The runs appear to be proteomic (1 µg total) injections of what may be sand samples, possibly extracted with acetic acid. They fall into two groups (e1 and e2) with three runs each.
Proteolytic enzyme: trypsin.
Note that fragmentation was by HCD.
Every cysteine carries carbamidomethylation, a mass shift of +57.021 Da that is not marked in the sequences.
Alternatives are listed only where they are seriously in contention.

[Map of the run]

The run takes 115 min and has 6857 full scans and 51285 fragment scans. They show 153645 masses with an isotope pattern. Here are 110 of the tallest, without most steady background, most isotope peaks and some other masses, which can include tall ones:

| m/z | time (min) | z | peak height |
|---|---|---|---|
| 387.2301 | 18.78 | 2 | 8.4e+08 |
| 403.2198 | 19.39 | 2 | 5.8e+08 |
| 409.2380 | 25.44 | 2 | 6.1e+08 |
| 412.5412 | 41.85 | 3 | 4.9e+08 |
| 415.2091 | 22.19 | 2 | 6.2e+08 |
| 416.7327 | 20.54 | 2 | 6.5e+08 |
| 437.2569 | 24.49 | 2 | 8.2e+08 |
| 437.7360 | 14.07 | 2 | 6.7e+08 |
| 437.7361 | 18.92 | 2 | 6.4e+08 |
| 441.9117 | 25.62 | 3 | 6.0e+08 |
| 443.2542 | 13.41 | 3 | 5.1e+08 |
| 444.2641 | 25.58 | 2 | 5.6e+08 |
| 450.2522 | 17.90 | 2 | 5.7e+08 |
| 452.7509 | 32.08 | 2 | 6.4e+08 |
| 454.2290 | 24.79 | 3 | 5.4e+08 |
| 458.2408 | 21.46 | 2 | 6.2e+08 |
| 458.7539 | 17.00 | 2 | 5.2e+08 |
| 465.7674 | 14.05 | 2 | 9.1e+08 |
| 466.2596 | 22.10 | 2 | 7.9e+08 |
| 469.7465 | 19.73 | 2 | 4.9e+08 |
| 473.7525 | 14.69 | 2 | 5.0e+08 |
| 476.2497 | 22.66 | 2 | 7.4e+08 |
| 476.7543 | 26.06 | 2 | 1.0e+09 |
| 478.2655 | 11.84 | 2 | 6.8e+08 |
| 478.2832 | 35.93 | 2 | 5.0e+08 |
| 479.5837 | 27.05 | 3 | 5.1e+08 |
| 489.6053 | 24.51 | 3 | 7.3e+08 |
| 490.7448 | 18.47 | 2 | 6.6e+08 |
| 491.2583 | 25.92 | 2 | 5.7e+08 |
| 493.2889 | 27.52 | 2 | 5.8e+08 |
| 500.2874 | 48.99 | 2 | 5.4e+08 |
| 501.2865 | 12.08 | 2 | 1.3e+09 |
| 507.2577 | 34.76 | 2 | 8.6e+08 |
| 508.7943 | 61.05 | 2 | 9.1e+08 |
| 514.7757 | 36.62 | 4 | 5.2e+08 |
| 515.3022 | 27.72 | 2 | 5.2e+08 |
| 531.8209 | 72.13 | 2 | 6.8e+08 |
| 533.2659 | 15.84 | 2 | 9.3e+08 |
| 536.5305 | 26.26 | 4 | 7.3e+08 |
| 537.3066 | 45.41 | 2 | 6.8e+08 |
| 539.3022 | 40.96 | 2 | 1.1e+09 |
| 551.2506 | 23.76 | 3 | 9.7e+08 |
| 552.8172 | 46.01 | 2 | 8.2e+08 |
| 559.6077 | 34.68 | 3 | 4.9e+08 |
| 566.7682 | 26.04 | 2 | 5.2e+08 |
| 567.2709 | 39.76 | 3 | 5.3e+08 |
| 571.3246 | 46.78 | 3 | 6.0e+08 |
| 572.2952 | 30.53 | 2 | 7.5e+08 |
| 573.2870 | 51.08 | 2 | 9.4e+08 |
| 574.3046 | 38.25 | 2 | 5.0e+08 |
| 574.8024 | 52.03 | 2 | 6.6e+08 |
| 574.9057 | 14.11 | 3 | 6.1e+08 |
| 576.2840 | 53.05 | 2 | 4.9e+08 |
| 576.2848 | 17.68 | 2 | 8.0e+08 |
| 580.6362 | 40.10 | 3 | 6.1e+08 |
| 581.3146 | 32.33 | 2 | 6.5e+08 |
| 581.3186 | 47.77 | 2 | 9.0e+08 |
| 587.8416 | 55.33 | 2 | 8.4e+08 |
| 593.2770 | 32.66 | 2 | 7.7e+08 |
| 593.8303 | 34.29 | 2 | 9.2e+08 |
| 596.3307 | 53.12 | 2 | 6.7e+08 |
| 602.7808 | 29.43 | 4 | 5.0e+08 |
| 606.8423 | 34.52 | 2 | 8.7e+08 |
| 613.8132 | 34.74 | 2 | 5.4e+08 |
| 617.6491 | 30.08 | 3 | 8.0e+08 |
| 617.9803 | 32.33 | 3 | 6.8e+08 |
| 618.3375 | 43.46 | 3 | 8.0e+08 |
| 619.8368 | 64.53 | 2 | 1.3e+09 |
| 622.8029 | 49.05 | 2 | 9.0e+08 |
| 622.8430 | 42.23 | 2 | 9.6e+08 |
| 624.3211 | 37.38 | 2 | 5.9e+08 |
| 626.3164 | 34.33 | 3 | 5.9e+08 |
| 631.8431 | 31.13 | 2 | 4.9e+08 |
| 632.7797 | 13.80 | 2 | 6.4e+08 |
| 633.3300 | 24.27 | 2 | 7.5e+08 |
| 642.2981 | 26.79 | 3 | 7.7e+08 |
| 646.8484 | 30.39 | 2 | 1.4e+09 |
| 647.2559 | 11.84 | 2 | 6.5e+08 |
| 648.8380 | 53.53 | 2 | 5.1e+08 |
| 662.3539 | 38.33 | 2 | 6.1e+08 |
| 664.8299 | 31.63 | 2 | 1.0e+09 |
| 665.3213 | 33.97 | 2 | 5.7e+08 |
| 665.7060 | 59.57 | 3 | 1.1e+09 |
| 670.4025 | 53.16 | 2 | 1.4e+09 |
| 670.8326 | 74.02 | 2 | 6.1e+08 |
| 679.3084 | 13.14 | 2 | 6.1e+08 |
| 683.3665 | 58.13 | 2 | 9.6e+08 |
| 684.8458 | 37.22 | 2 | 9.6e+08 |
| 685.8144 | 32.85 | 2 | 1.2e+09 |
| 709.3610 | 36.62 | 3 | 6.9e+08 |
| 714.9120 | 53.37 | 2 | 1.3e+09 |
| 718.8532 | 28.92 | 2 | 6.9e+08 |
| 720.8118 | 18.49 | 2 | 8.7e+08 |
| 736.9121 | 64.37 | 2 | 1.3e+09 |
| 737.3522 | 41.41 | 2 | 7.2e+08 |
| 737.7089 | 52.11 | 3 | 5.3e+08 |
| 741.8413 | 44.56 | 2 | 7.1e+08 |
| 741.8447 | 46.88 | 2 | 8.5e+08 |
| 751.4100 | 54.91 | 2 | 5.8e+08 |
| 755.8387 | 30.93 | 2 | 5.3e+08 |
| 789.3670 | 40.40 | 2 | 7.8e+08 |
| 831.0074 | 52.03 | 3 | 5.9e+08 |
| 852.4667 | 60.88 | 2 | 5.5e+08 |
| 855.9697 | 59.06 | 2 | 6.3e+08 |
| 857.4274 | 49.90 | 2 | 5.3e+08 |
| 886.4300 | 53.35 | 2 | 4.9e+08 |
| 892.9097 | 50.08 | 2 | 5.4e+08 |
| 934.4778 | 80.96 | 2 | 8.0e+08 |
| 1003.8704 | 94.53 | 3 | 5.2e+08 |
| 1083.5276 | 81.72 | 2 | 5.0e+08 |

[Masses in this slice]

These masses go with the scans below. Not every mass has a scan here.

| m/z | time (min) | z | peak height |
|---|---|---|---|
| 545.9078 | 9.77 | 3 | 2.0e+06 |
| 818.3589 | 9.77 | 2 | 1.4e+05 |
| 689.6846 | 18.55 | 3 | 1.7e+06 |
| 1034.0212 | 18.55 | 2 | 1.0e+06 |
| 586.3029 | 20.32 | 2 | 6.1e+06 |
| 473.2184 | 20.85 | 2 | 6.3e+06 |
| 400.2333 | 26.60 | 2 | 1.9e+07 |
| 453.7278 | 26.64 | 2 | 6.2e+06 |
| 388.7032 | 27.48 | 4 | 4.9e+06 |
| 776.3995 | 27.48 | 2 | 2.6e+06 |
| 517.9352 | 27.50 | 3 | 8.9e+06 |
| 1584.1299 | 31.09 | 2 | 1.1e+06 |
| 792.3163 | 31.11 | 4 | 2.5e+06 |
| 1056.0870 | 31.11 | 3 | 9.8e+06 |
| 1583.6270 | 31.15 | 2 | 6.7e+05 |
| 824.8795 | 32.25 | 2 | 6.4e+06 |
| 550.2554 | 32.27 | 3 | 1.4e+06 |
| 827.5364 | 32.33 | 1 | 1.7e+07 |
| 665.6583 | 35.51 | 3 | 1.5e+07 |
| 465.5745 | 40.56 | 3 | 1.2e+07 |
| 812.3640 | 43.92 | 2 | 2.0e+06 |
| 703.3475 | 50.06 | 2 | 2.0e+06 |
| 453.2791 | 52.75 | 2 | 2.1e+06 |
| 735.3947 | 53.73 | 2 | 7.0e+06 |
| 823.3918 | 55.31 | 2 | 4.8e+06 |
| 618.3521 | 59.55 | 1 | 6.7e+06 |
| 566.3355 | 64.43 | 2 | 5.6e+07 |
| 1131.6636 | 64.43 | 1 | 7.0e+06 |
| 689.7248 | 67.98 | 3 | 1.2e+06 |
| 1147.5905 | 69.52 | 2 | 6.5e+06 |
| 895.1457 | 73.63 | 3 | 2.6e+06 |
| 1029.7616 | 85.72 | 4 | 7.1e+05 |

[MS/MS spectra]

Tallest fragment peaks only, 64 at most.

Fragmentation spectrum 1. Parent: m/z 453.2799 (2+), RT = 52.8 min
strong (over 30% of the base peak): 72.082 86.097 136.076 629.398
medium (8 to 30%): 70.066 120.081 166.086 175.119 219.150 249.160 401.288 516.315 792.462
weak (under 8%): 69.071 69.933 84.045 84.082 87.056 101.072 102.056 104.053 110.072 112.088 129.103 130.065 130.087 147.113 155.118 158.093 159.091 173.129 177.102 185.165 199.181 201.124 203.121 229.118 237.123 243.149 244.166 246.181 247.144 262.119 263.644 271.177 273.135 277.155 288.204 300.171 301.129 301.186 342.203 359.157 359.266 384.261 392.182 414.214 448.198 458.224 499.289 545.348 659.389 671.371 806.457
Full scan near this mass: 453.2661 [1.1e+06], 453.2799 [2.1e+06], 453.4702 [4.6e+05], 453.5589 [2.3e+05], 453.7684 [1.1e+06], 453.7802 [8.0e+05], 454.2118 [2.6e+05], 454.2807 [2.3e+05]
Peak assignments: {"175.119": "y1 +R", "288.204": "y2 +I", "401.288": "y3 +L", "516.315": "y4 +D", "629.398": "y5 +L", "792.462": "y6 +Y", "277.155": "b2 +IY", "158.093": "y1-NH3", "271.177": "y2-NH3", "384.261": "y3-NH3", "499.289": "y4-NH3", "249.160": "a2", "201.124": "LD-CO internal", "229.118": "LD internal", "342.203": "LDL internal", "392.182": "YLD internal", "86.097": "imm L/I", "112.088": "imm R-NH3", "136.076": "imm Y"}
Possible peptides:
#1 IYLDLIR [90%]
Likely interfering peptide: VFNWLVK [z=2] - y1 147.113, y2 246.181, b2 247.144, y3 359.266, y4 545.348, y5 659.389, y6 806.457

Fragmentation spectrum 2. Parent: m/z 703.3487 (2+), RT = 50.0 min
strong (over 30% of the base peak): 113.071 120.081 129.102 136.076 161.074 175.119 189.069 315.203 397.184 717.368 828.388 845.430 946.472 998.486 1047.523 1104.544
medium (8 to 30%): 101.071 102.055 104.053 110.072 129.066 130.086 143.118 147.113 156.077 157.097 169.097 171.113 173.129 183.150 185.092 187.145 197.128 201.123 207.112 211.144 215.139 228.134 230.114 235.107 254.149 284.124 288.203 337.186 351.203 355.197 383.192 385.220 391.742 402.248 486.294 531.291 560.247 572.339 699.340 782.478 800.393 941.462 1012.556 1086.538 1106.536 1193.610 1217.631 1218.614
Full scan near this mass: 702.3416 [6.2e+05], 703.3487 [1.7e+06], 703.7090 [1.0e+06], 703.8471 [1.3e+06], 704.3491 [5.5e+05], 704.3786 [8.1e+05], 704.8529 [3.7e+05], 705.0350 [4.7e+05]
Peak assignments: {"175.119": "y1 +R", "288.203": "y2 +L", "402.248": "y3 +N", "531.291": "y4 +E", "717.368": "y5 +W", "845.430": "y6 +Q", "946.472": "y7 +T", "1047.523": "y8 +T", "1104.544": "y9 +G", "1217.631": "y10 +L", "189.069": "b2 +GM", "385.220": "y3-NH3", "1086.538": "y9-H2O", "161.074": "a2", "143.118": "LG-CO internal", "171.113": "LG internal", "228.134": "NL internal", "230.114": "TQ internal", "101.071": "imm Q", "102.055": "imm E", "104.053": "imm M"}
Possible peptides:
#1 GMLGTTQWENLR [99%]

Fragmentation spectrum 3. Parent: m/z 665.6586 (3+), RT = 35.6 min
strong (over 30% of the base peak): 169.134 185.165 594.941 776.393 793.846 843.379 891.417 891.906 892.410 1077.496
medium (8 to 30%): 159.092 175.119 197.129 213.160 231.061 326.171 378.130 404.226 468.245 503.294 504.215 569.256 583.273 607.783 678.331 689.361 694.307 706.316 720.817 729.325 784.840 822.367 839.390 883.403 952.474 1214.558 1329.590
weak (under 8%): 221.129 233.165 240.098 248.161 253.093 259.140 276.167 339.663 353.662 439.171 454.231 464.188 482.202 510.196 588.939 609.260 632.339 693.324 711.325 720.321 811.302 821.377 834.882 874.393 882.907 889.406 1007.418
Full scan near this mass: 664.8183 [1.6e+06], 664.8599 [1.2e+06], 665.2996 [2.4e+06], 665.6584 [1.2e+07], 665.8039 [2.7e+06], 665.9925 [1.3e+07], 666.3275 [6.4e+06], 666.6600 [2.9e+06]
Peak assignments: {"175.119": "y1 +R", "276.167": "y2 +T", "404.226": "y3 +Q", "503.294": "y4 +V", "632.339": "y5 +E", "689.361": "y6 +G", "776.393": "y7 +S", "891.417": "y8 +D", "1077.496": "y9 +W", "1214.558": "y10 +H", "607.783": "y10++", "1329.590": "y11 +D", "729.325": "y12++ +Q", "793.846": "y13++ +E", "843.379": "y14++ +V", "891.906": "y15++ +P", "594.941": "y15+++", "213.160": "b2 +LV", "259.140": "y2-NH3", "874.393": "y8-NH3", "720.321": "y12-H2O++", "720.817": "y12-NH3++", "784.840": "y13-H2O++", "882.907": "y15-H2O++", "185.165": "a2", "169.134": "VP-CO internal", "197.129": "VP internal", "253.093": "DH internal", "326.171": "PVE internal", "439.171": "DHW internal", "454.231": "PVEQ internal", "510.196": "EQDH internal", "569.256": "PVEQD internal", "706.316": "PVEQDH internal", "159.092": "imm W", "883.403": "y15-H2O++ iso1", "892.410": "y15++ iso1"}
Possible peptides:
#1 LVPVEQDHWDSGEVQTR [99%]

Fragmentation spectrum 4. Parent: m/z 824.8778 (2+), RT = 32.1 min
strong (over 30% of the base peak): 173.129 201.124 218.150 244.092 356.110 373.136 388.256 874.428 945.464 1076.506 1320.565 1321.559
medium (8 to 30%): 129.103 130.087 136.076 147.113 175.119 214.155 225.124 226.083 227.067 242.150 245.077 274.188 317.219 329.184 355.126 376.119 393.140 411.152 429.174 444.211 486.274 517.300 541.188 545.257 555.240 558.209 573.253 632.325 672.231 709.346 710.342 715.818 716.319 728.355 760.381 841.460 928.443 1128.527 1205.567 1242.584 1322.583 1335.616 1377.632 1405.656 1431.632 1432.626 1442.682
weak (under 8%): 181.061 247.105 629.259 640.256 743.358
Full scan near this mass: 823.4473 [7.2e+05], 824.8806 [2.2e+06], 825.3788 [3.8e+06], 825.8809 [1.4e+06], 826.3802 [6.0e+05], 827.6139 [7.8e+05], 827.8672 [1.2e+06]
Peak assignments: {"147.113": "y1 +K", "218.150": "y2 +A", "317.219": "y3 +V", "388.256": "y4 +A", "517.300": "y5 +E", "632.325": "y6 +D", "760.381": "y7 +Q", "874.428": "y8 +N", "945.464": "y9 +A", "1076.506": "y10 +M", "1320.565": "y12 +DE", "201.124": "b2 +SL", "329.184": "b3 +Q", "444.211": "b4 +D", "573.253": "b5 +E", "129.103": "y1-H2O", "130.087": "y1-NH3", "743.358": "y7-NH3", "928.443": "y9-NH3", "715.818": "y13-H2O++", "555.240": "b5-H2O", "173.129": "a2", "545.257": "a5", "214.155": "LQ-CO internal", "227.067": "DE-H2O internal", "242.150": "LQ internal", "244.092": "QD internal", "245.077": "DE internal", "355.126": "QDE-H2O internal", "373.136": "QDE internal", "376.119": "DEM internal", "429.174": "ANQD internal", "716.319": "y13-H2O++ iso1", "1321.559": "y12 iso1"}
Possible peptides:
#1 SLQDEMANQDEAVAK [99%]

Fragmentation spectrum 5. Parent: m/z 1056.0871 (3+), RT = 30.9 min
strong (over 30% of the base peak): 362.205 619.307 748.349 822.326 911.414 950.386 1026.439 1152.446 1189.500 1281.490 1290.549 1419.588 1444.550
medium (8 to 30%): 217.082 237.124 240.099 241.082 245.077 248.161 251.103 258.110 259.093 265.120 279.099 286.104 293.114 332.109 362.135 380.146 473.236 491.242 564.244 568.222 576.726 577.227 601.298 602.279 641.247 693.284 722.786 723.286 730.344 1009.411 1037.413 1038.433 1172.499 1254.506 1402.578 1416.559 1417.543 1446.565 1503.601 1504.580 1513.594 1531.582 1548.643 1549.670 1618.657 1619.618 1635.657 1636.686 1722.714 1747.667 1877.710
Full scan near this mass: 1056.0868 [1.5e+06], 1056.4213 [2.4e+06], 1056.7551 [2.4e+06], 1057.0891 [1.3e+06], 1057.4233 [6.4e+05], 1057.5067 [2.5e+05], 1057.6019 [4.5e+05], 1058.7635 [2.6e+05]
Peak assignments: {"248.161": "y2 +TK", "362.205": "y3 +N", "491.242": "y4 +E", "619.307": "y5 +Q", "748.349": "y6 +E", "911.414": "y7 +Y", "1026.439": "y8 +D", "1189.500": "y9 +Y", "1290.549": "y10 +T", "1419.588": "y11 +E", "1548.643": "y12 +E", "1635.657": "y13 +S", "1722.714": "y14 +S", "293.114": "b2 +YE", "564.244": "b4 +RD", "693.284": "b5 +E", "822.326": "b6 +E", "950.386": "b7 +Q", "1037.413": "b8 +S", "1152.446": "b9 +D", "576.726": "b9++", "1281.490": "b10 +E", "641.247": "b10++", "1444.550": "b11 +Y", "722.786": "b11++", "1531.582": "b12 +S", "1747.667": "b14 +SE", "473.236": "y4-H2O", "237.124": "y4-H2O++", "601.298": "y5-H2O", "602.279": "y5-NH3", "730.344": "y6-H2O", "1009.411": "y8-NH3", "1402.578": "y11-NH3", "1618.657": "y13-NH3", "568.222": "b9-NH3++", "1513.594": "b12-H2O", "265.120": "a2", "1416.559": "a11", "217.082": "SE internal", "240.099": "EQ-H2O internal", "241.082": "EE-H2O internal", "245.077": "DE internal", "251.103": "YS internal", "258.110": "EQ internal", "259.093": "EE internal", "279.099": "YD internal", "332.109": "SDE internal", "362.135": "EYS-H2O internal", "380.146": "EYS internal", "577.227": "b9++ iso1", "723.286": "b11++ iso1"}
Possible peptides:
#1 YERDEEQSDEYSSEETYDYEQENTK [99%]

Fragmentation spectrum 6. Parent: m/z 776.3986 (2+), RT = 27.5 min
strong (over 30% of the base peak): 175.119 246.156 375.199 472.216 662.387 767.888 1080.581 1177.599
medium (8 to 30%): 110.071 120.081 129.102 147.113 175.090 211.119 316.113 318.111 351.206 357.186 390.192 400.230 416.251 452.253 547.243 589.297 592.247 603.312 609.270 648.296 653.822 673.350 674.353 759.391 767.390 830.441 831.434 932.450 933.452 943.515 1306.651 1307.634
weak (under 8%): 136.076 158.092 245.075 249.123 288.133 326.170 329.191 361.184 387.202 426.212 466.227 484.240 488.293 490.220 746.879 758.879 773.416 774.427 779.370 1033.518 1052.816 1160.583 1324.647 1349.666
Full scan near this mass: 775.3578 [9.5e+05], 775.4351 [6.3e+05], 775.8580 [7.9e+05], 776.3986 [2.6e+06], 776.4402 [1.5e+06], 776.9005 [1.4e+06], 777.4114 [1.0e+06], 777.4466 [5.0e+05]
Peak assignments: {"175.119": "y1 +R", "246.156": "y2 +A", "375.199": "y3 +E", "490.220": "y4 +D", "603.312": "y5 +L", "773.416": "y7 +AV", "830.441": "y8 +G", "943.515": "y9 +I", "1080.581": "y10 +H", "1324.647": "y12 +ED", "357.186": "b3 +ARE", "472.216": "b4 +D", "609.270": "b5 +H", "779.370": "b7 +IG", "390.192": "b7++", "1177.599": "b11", "589.297": "b11++", "1306.651": "b12 +E", "653.822": "b12++", "158.092": "y1-NH3", "1307.634": "y12-NH3", "211.119": "b2-NH3", "592.247": "b5-NH3", "932.450": "b9-NH3", "1160.583": "b11-NH3", "329.191": "a3", "767.390": "precursor-H2O++", "767.888": "precursor-NH3++", "245.075": "ED internal", "316.113": "DEA internal", "110.071": "imm H"}
Possible peptides:
#1 AREDHIGAVLDEAR [99%]

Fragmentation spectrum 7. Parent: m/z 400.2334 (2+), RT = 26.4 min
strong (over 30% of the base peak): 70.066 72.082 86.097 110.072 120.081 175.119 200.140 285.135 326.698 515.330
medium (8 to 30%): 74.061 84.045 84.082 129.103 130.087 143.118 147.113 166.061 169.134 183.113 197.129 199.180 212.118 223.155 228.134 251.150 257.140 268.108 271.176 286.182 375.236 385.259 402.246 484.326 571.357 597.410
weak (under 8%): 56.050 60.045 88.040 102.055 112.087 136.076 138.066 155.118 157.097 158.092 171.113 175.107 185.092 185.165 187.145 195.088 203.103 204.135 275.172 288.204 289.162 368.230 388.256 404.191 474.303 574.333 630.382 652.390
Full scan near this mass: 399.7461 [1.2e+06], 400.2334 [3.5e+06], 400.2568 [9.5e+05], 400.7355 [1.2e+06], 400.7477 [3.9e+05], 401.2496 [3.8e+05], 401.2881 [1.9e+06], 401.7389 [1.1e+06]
Peak assignments: {"175.119": "y1 +R", "402.246": "y4 +VGA", "515.330": "y5 +L", "285.135": "b2 +HF", "158.092": "y1-NH3", "257.140": "a2", "129.103": "VG-CO internal", "157.097": "VG internal", "228.134": "VGA internal", "72.082": "imm V", "86.097": "imm L/I", "110.072": "imm H", "112.087": "imm R-NH3", "120.081": "imm F"}
Possible peptides:
#1 HFLVGAR [65%]
#2 FHLVGAR [5%]
The order of two neighbouring residues is in doubt.

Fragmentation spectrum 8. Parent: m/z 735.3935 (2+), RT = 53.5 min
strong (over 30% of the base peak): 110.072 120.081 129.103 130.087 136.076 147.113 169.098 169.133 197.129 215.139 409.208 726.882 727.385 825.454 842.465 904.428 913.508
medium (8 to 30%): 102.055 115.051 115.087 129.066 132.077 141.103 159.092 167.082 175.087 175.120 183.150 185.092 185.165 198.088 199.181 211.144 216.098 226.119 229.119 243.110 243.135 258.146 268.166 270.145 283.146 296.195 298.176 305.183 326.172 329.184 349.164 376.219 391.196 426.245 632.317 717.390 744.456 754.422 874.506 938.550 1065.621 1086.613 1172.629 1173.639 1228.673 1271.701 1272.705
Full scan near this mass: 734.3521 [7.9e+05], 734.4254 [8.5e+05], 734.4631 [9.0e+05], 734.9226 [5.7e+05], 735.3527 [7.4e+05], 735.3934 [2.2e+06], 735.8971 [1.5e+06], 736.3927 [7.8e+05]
Peak assignments: none
Possible peptides: no reliable match

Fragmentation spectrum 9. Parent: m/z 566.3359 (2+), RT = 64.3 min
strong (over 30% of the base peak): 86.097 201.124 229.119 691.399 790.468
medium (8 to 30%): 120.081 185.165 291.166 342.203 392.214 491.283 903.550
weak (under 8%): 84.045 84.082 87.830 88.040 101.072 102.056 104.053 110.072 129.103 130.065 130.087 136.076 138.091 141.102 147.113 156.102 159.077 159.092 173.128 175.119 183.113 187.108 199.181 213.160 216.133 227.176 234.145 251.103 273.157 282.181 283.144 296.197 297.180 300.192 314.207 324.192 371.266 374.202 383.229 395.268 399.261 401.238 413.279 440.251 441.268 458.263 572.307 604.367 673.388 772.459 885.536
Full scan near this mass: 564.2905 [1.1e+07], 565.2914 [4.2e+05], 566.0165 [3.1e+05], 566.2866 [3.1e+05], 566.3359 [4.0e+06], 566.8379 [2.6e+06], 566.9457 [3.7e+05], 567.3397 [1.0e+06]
Peak assignments: {"147.113": "y1 +K", "234.145": "y2 +S", "291.166": "y3 +G", "392.214": "y4 +T", "491.283": "y5 +V", "604.367": "y6 +L", "691.399": "y7 +S", "790.468": "y8 +V", "903.550": "y9 +L", "229.119": "b2 +DL", "342.203": "b3 +L", "441.268": "b4 +V", "129.103": "y1-H2O", "130.087": "y1-NH3", "216.133": "y2-H2O", "273.157": "y3-H2O", "374.202": "y4-H2O", "673.388": "y7-H2O", "772.459": "y8-H2O", "885.536": "y9-H2O", "324.192": "b3-H2O", "88.040": "a1", "201.124": "a2", "314.207": "a3", "413.279": "a4", "159.077": "TG internal", "185.165": "LV-CO internal", "187.108": "VS internal", "199.181": "LL-CO internal", "213.160": "LV internal", "227.176": "LL internal", "282.181": "LVS-H2O internal", "300.192": "LVS internal", "399.261": "VSLV internal", "401.238": "SLVT internal", "84.082": "imm K-NH3", "86.097": "imm L/I"}
Possible peptides:
#1 DLLVSLVTGSK [99%]

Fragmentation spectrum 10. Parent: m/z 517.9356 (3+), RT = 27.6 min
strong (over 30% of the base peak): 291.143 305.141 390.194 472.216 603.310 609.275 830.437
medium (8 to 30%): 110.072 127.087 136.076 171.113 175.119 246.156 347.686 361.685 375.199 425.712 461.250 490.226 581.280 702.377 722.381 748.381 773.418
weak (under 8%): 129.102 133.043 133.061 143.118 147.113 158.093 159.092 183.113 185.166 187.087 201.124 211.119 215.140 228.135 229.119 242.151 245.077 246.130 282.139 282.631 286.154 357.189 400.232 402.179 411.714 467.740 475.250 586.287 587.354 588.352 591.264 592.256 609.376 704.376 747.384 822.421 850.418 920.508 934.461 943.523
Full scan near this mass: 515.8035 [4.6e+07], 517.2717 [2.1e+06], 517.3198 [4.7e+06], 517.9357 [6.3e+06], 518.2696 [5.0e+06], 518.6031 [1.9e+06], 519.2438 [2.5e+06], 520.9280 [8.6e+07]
Same neutral mass as scan 6, in a different charge state and at about the same time. Recurring here: that scan's y1, y2, y3, y4, y5, y7, y8 and y9.
Peak assignments: {"175.119": "y1 +R", "246.156": "y2 +A", "375.199": "y3 +E", "490.226": "y4 +D", "603.310": "y5 +L", "702.377": "y6 +V", "773.418": "y7 +A", "830.437": "y8 +G", "943.523": "y9 +I", "357.189": "b3 +ARE", "472.216": "b4 +D", "609.275": "b5 +H", "305.141": "b5++", "361.685": "b6++ +I", "390.194": "b7++ +G", "850.418": "b8 +A", "425.712": "b8++", "475.250": "b9++ +V", "158.093": "y1-NH3", "586.287": "y5-NH3", "211.119": "b2-NH3", "591.264": "b5-H2O", "581.280": "a5", "822.421": "a8", "143.118": "IG-CO internal", "171.113": "IG internal", "201.124": "LD-CO internal", "228.135": "GAV internal", "229.119": "LD internal", "242.151": "IGA internal", "245.077": "ED internal", "110.072": "imm H"}
Possible peptides:
#1 AREDHIGAVLDEAR [99%]

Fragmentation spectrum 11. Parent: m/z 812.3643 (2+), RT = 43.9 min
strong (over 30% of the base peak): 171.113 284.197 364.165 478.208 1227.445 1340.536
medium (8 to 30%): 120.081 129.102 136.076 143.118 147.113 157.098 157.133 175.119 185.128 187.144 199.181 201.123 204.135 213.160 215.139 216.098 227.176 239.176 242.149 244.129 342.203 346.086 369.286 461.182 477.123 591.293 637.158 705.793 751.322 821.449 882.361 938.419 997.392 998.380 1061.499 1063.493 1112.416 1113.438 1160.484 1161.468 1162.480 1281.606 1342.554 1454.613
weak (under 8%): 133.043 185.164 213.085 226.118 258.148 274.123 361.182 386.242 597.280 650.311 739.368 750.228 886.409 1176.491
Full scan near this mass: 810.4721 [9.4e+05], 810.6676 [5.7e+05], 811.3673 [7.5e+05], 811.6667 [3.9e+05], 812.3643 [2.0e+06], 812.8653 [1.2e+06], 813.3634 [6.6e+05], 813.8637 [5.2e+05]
Peak assignments: {"147.113": "y1 +K", "204.135": "y2 +G", "364.165": "y3 +C", "478.208": "y4 +N", "591.293": "y5 +I", "751.322": "y6 +C", "882.361": "y7 +M", "997.392": "y8 +D", "1112.416": "y9 +D", "1227.445": "y10 +D", "1340.536": "y11 +I", "171.113": "b2 +VA", "284.197": "b3 +I", "129.102": "y1-H2O", "461.182": "y4-NH3", "143.118": "a2", "157.133": "AI-CO internal", "185.128": "AI internal", "199.181": "II-CO internal", "227.176": "II internal", "274.123": "CI internal", "342.203": "IID internal", "346.086": "DDD internal", "133.043": "imm C(cam)"}
Possible peptides:
#1 VAIIDDDMCINCGK [99%]

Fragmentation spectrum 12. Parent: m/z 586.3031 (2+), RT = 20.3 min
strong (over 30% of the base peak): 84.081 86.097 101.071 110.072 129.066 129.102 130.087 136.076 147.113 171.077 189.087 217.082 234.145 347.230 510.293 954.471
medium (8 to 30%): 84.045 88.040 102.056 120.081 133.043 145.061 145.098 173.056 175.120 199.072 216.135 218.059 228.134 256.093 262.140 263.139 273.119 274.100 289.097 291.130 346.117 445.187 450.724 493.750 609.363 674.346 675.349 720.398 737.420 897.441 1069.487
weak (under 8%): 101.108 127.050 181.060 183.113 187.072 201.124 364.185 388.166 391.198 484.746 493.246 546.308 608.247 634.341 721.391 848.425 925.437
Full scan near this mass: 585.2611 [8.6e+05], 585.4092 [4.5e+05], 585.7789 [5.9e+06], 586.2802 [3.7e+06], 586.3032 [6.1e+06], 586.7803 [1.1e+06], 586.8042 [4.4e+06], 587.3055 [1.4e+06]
Peak assignments: {"147.113": "y1 +K", "262.140": "y2 +D", "634.341": "y6", "450.724": "y8++ +HE", "129.102": "y1-H2O", "130.087": "y1-NH3", "84.045": "imm E-H2O", "84.081": "imm K-NH3", "86.097": "imm L/I", "88.040": "imm D", "101.108": "imm K", "102.056": "imm E", "110.072": "imm H"}
Possible peptides:
#1 TGLHETASIDK [75%]

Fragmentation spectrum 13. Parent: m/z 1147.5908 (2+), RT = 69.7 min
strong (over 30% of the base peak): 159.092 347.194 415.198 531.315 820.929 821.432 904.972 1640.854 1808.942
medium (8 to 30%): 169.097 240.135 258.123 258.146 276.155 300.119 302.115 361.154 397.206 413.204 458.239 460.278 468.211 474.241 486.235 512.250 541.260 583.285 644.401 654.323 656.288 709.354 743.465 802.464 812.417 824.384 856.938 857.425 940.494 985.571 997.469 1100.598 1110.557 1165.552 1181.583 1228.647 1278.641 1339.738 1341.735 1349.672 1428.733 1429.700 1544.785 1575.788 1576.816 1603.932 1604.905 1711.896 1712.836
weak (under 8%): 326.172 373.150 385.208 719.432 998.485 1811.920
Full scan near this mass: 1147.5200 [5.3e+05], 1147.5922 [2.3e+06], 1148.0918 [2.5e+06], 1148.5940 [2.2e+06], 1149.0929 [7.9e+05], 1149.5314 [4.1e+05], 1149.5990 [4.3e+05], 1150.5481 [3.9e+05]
Peak assignments: {"276.155": "y2 +EK", "347.194": "y3 +A", "460.278": "y4 +L", "531.315": "y5 +A", "644.401": "y6 +L", "743.465": "y7 +V", "985.571": "y9 +QN", "1100.598": "y10 +D", "1228.647": "y11 +Q", "1341.735": "y12 +L", "1640.854": "y15 +PSD", "820.929": "y15++", "1711.896": "y16 +A", "1808.942": "y17 +P", "904.972": "y17++", "940.494": "y18++ +A", "415.198": "b3 +LDW", "486.235": "b4 +A", "583.285": "b5 +P", "654.323": "b6 +A", "258.146": "y2-H2O", "812.417": "y15-NH3++", "458.239": "a4", "169.097": "AP internal", "240.135": "APA internal", "258.123": "WA internal", "300.119": "PSD internal", "302.115": "DW internal", "373.150": "DWA internal", "385.208": "ALAE internal", "413.204": "PSDL internal", "468.211": "PAPSD internal", "541.260": "PSDLQ internal", "656.288": "PSDLQD internal", "159.092": "imm W", "821.432": "y15++ iso1"}
Possible peptides:
#1 LDWAPAPSDLQDQNVLALAEK [99%]

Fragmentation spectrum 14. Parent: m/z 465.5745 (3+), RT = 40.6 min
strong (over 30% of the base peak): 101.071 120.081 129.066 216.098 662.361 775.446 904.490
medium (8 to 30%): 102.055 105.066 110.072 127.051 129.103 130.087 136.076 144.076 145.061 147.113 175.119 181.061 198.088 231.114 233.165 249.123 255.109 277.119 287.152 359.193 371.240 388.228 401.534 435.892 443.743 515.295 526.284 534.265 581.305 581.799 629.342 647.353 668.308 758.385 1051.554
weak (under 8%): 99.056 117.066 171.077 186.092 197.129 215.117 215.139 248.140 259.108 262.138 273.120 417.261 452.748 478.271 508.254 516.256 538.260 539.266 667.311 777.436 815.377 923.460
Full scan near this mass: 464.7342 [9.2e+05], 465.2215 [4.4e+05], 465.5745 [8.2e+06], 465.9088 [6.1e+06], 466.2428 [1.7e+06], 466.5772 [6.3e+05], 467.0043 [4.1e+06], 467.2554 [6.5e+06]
Peak assignments: {"147.113": "y1 +K", "262.138": "y2 +D", "359.193": "y3 +P", "515.295": "y4 +R", "662.361": "y5 +F", "775.446": "y6 +L", "388.228": "y6++", "904.490": "y7 +E", "452.748": "y7++", "1051.554": "y8 +F", "526.284": "y8++", "129.066": "b2 +AG", "216.098": "b3 +S", "129.103": "y1-H2O", "130.087": "y1-NH3", "443.743": "y7-H2O++", "581.305": "y9-H2O++", "581.799": "y9-NH3++", "198.088": "b3-H2O", "101.071": "a2", "117.066": "GS-CO internal", "127.051": "GS-H2O internal", "145.061": "GS internal", "249.123": "FE-CO internal", "255.109": "GSQ-H2O internal", "259.108": "FE-H2O internal", "273.120": "GSQ internal", "277.119": "FE internal", "417.261": "LFR internal", "516.256": "FRPD internal", "102.055": "imm E", "120.081": "imm F"}
Possible peptides:
#1 AGSQFELFRPDK [99%]

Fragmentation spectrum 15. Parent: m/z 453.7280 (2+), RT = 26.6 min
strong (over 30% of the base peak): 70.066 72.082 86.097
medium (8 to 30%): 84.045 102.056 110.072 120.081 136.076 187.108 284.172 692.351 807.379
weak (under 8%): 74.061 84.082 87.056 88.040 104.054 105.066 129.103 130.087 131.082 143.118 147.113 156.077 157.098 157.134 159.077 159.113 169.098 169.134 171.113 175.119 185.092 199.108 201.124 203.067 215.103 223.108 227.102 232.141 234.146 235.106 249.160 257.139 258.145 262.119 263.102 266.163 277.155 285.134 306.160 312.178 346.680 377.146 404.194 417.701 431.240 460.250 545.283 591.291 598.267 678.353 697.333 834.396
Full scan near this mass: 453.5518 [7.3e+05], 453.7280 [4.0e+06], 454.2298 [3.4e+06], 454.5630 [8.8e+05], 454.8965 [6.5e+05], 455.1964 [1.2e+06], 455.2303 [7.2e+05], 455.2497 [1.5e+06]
Peak assignments: {"147.113": "y1 +K", "284.172": "y2 +H", "431.240": "y3 +F", "545.283": "y4 +N", "692.351": "y5 +F", "346.680": "y5++", "807.379": "y6 +D", "404.194": "y6++", "215.103": "b2 +VD", "129.103": "y1-H2O", "130.087": "y1-NH3", "266.163": "y2-H2O", "187.108": "a2", "235.106": "DF-CO internal", "257.139": "FH-CO internal", "262.119": "FN internal", "263.102": "DF internal", "285.134": "FH internal", "377.146": "DFN internal", "72.082": "imm V", "84.082": "imm K-NH3", "87.056": "imm N", "88.040": "imm D", "110.072": "imm H", "120.081": "imm F"}
Possible peptides:
#1 VDFNFHK [99%]

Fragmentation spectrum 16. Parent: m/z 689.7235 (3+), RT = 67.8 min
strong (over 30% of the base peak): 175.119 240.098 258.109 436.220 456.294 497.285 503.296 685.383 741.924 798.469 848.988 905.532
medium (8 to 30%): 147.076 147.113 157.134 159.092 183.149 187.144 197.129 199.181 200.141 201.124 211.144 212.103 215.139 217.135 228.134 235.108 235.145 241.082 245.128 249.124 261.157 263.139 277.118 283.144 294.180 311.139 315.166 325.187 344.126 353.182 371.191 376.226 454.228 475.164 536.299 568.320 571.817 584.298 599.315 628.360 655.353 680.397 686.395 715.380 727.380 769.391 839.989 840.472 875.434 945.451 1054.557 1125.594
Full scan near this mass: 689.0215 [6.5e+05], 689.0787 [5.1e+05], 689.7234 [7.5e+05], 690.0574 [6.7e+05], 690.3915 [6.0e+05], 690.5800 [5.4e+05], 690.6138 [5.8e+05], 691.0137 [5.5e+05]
Peak assignments: {"175.119": "y1 +R", "503.296": "y5", "715.380": "y7 +PD", "536.299": "y10++ +SLR", "571.817": "y11++ +A", "628.360": "y12++ +L", "685.383": "y13++ +N", "741.924": "y14++ +L", "798.469": "y15++ +L", "848.988": "y16++ +T", "905.532": "y17++ +L", "258.109": "b2 +EQ", "371.191": "b3 +L", "245.128": "y2-NH3", "1054.557": "y10-NH3", "1125.594": "y11-NH3", "839.989": "y16-H2O++", "840.472": "y16-NH3++", "240.098": "b2-H2O", "241.082": "b2-NH3", "353.182": "b3-H2O", "454.228": "b4-H2O", "680.397": "b6-H2O", "187.144": "LT-CO internal", "197.129": "LT-H2O internal", "200.141": "LN-CO internal", "201.124": "SL internal", "215.139": "LT internal", "228.134": "LN internal"}
Possible peptides:
#1 EQLTLLNLASLRPDAAVSR [99%]

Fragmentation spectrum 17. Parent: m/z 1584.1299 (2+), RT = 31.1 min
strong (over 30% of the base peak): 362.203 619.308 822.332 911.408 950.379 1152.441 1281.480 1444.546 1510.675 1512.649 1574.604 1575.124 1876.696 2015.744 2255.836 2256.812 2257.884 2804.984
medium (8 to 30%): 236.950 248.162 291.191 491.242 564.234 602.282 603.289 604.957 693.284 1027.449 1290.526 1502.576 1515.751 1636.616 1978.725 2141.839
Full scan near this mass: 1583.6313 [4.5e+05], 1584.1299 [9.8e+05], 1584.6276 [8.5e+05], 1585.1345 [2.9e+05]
Peak assignments: {"248.162": "y2 +TK", "362.203": "y3 +N", "491.242": "y4 +E", "619.308": "y5 +Q", "911.408": "y7 +YE", "1290.526": "y10 +TYD", "564.234": "b4", "693.284": "b5 +E", "822.332": "b6 +E", "950.379": "b7 +Q", "1152.441": "b9 +SD", "1281.480": "b10 +E", "1444.546": "b11 +Y", "1876.696": "b15", "2255.836": "b18 +TYD", "602.282": "y5-NH3", "1574.604": "precursor-H2O++", "1575.124": "precursor-NH3++", "603.289": "y5-NH3 iso1"}
Possible peptides:
#1 YERDEEQSDEYSSEETYDYEQENTK selected as M+1 [99%]

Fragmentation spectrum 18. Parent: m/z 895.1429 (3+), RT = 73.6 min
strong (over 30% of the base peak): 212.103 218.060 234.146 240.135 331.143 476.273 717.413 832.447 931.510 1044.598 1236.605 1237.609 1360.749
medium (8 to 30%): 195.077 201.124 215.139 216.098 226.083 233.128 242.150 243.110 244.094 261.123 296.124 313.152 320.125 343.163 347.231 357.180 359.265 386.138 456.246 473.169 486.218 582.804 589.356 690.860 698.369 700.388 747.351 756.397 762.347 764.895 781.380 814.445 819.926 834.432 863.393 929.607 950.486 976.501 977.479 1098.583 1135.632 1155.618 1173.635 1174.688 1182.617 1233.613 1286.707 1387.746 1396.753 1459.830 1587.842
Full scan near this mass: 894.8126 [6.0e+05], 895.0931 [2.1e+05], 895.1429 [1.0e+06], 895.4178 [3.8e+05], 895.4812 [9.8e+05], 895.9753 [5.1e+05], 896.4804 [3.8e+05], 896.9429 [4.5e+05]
Peak assignments: none
Possible peptides: none found
Seems to contain ions of: GCIVDANMSALSLVIVK [z=2] - b2 218.060, b3 331.143, y3 359.265, y9 929.607, y11 1174.688, y13 1360.749

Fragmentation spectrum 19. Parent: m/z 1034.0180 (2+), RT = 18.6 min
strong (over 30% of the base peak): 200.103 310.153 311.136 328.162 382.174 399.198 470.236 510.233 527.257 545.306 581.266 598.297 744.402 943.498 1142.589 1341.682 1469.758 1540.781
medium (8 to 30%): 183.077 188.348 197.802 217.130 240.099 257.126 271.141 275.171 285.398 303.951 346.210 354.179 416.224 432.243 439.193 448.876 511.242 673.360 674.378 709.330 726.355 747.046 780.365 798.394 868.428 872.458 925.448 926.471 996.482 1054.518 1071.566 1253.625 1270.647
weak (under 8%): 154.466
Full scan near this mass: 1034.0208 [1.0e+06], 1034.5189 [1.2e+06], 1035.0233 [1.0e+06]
Peak assignments: {"275.171": "y2 +QK", "346.210": "y3 +A", "545.306": "y5 +AQ", "673.360": "y6 +Q", "744.402": "y7 +A", "872.458": "y8 +Q", "943.498": "y9 +A", "1071.566": "y10 +Q", "1142.589": "y11 +A", "1270.647": "y12 +Q", "1341.682": "y13 +A", "1469.758": "y14 +Q", "1540.781": "y15 +A", "200.103": "b2 +AQ", "328.162": "b3 +Q", "399.198": "b4 +A", "527.257": "b5 +Q", "598.297": "b6 +A", "726.355": "b7 +Q", "925.448": "b9 +AQ", "996.482": "b10 +A", "926.471": "y9-NH3", "1054.518": "y10-NH3", "1253.625": "y12-NH3", "183.077": "b2-NH3", "310.153": "b3-H2O", "311.136": "b3-NH3", "382.174": "b4-NH3", "510.233": "b5-NH3", "581.266": "b6-NH3", "709.330": "b7-NH3", "780.365": "b8-NH3", "257.126": "QQ internal", "271.141": "AQA internal"}
Possible peptides:
#1 AQQAQAQAQAQAQAQAQAQK [99%]

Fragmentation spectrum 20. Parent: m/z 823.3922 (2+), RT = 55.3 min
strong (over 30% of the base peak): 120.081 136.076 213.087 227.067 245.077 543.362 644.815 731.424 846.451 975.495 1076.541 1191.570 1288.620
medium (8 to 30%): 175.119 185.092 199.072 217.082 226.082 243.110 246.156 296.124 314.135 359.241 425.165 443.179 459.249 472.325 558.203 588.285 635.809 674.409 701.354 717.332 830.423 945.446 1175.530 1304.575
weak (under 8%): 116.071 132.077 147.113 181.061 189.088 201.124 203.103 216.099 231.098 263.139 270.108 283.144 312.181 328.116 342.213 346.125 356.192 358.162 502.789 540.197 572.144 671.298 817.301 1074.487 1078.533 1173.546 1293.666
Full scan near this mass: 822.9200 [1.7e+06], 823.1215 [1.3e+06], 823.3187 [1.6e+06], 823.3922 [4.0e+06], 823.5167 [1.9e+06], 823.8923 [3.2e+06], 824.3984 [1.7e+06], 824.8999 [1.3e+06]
Peak assignments: {"175.119": "y1 +R", "246.156": "y2 +A", "359.241": "y3 +L", "472.325": "y4 +I", "543.362": "y5 +A", "674.409": "y6 +M", "731.424": "y7 +G", "846.451": "y8 +D", "975.495": "y9 +E", "1076.541": "y10 +T", "1191.570": "y11 +D", "1288.620": "y12 +P", "644.815": "y12++", "701.354": "y13++ +L", "245.077": "b2 +ED", "358.162": "b3 +L", "342.213": "y3-NH3", "635.809": "y12-H2O++", "227.067": "b2-H2O", "217.082": "a2", "185.092": "PD-CO internal", "203.103": "TE-CO internal", "213.087": "PD internal", "231.098": "TE internal", "296.124": "PDT-H2O internal", "314.135": "PDT internal", "328.116": "DTE-H2O internal", "346.125": "DTE internal", "443.179": "PDTE internal", "558.203": "PDTED internal"}
Possible peptides:
#1 EDLPDTEDGMAILAR [99%]

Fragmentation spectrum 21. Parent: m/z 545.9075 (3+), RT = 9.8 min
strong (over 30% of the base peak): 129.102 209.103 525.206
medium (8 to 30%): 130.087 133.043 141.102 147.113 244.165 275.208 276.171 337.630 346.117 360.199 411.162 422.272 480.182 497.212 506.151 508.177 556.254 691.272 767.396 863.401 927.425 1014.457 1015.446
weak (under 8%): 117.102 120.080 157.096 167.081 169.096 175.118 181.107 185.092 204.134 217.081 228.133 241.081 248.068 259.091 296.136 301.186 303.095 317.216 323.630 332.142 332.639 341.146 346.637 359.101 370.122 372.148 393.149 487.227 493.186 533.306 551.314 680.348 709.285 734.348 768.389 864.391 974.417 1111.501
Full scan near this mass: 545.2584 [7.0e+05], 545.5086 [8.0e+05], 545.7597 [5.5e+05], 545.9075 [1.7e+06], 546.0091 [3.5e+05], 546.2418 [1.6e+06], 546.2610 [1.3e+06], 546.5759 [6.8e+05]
Peak assignments: {"147.113": "y1 +K", "275.208": "y2 +K", "422.272": "y3 +F", "551.314": "y4 +E", "767.396": "y6 +SE", "927.425": "y7 +C", "1014.457": "y8 +S", "1111.501": "y9 +P", "556.254": "y9++", "209.103": "b2 +HA", "296.136": "b3 +S", "411.162": "b4 +D", "525.206": "b5 +N", "709.285": "b7 +PS", "129.102": "y1-H2O", "130.087": "y1-NH3", "533.306": "y4-H2O", "393.149": "b4-H2O", "508.177": "b5-NH3", "691.272": "b7-H2O", "346.637": "b7-NH3++", "181.107": "a2", "497.212": "a5", "157.096": "PS-CO internal", "167.081": "PS-H2O internal", "185.092": "PS internal", "217.081": "SE internal", "241.081": "EE-H2O internal", "248.068": "SC internal", "259.091": "EE internal", "276.171": "FK internal", "120.080": "imm F", "133.043": "imm C(cam)"}
Possible peptides:
#1 HASDNPSCSEEFKK [99%]

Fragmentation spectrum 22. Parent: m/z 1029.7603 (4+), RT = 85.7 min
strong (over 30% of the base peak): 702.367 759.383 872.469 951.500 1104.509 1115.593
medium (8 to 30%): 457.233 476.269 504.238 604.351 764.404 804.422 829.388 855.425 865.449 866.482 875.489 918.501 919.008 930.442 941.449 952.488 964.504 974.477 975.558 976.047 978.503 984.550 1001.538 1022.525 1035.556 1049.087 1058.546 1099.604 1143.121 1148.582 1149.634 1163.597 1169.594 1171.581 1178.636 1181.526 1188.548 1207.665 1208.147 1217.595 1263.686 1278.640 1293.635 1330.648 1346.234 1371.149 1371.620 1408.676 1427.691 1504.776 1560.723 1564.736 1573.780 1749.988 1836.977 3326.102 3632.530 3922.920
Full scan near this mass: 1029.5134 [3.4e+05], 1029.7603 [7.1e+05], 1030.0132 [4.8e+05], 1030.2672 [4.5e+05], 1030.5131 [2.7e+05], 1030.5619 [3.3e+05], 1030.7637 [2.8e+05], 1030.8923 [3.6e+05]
Peak assignments: {"476.269": "y4", "702.367": "y6 +PE", "759.383": "y7 +G", "872.469": "y8 +I", "1058.546": "y10 +SV", "1115.593": "y11 +G", "1504.776": "y14 +Q[Deamidated]LF", "978.503": "y19++", "1278.640": "y25++", "941.449": "b8", "1104.509": "b9 +Y", "1217.595": "b10 +L", "1560.723": "b13 +LDD", "829.388": "b14++ +P", "1371.149": "b25++", "1427.691": "b26++ +L", "855.425": "y8-NH3", "1573.780": "y15-H2O", "865.449": "y17-H2O++", "1564.736": "b29-NH3++", "457.233": "LLDD internal"}
Possible peptides:
#1 AVYQNHDIYLLDDPMSAVDAHVGSQ[Deamidated]LFGSVIGPEGMLR [60%]
#2 AVYQNHDIYLLDDPMSAVDAHVGSQLFGSVIGPEGMLR selected as M+1 [25%]
Either deamidation, or the instrument picked a heavier isotope.

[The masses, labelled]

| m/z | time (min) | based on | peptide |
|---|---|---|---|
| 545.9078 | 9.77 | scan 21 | HASDNPSCSEEFKK |
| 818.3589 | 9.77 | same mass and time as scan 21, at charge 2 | HASDNPSCSEEFKK |
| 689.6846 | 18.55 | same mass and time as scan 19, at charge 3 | AQQAQAQAQAQAQAQAQAQK |
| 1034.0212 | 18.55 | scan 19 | AQQAQAQAQAQAQAQAQAQK |
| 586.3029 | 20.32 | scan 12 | TGLHETASIDK (uncertain) |
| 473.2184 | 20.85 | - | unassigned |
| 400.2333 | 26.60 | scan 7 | HFLVGAR (uncertain) |
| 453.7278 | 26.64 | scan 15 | VDFNFHK |
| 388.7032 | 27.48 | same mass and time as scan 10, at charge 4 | AREDHIGAVLDEAR |
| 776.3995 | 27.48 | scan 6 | AREDHIGAVLDEAR |
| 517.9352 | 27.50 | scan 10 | AREDHIGAVLDEAR |
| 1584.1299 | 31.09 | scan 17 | YERDEEQSDEYSSEETYDYEQENTK selected as M+1 |
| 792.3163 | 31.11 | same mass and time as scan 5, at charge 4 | YERDEEQSDEYSSEETYDYEQENTK |
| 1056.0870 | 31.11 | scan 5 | YERDEEQSDEYSSEETYDYEQENTK |
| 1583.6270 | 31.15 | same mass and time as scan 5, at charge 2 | YERDEEQSDEYSSEETYDYEQENTK |
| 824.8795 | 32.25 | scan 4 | SLQDEMANQDEAVAK |
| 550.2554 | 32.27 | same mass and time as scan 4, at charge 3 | SLQDEMANQDEAVAK |
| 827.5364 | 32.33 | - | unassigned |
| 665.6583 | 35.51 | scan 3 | LVPVEQDHWDSGEVQTR |
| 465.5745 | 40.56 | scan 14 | AGSQFELFRPDK |
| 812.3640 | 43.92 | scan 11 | VAIIDDDMCINCGK |
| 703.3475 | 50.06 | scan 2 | GMLGTTQWENLR |
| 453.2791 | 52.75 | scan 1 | IYLDLIR |
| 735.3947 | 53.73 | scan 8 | unassigned |
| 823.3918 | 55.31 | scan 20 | EDLPDTEDGMAILAR |
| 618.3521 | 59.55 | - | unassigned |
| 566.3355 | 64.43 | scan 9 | DLLVSLVTGSK |
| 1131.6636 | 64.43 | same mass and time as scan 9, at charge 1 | DLLVSLVTGSK |
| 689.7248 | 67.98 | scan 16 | EQLTLLNLASLRPDAAVSR |
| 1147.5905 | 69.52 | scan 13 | LDWAPAPSDLQDQNVLALAEK |
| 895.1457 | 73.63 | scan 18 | unassigned |
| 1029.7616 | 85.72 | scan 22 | AVYQNHDIYLLDDPMSAVDAHVGSQ[Deamidated]LFGSVIGPEGMLR (uncertain) |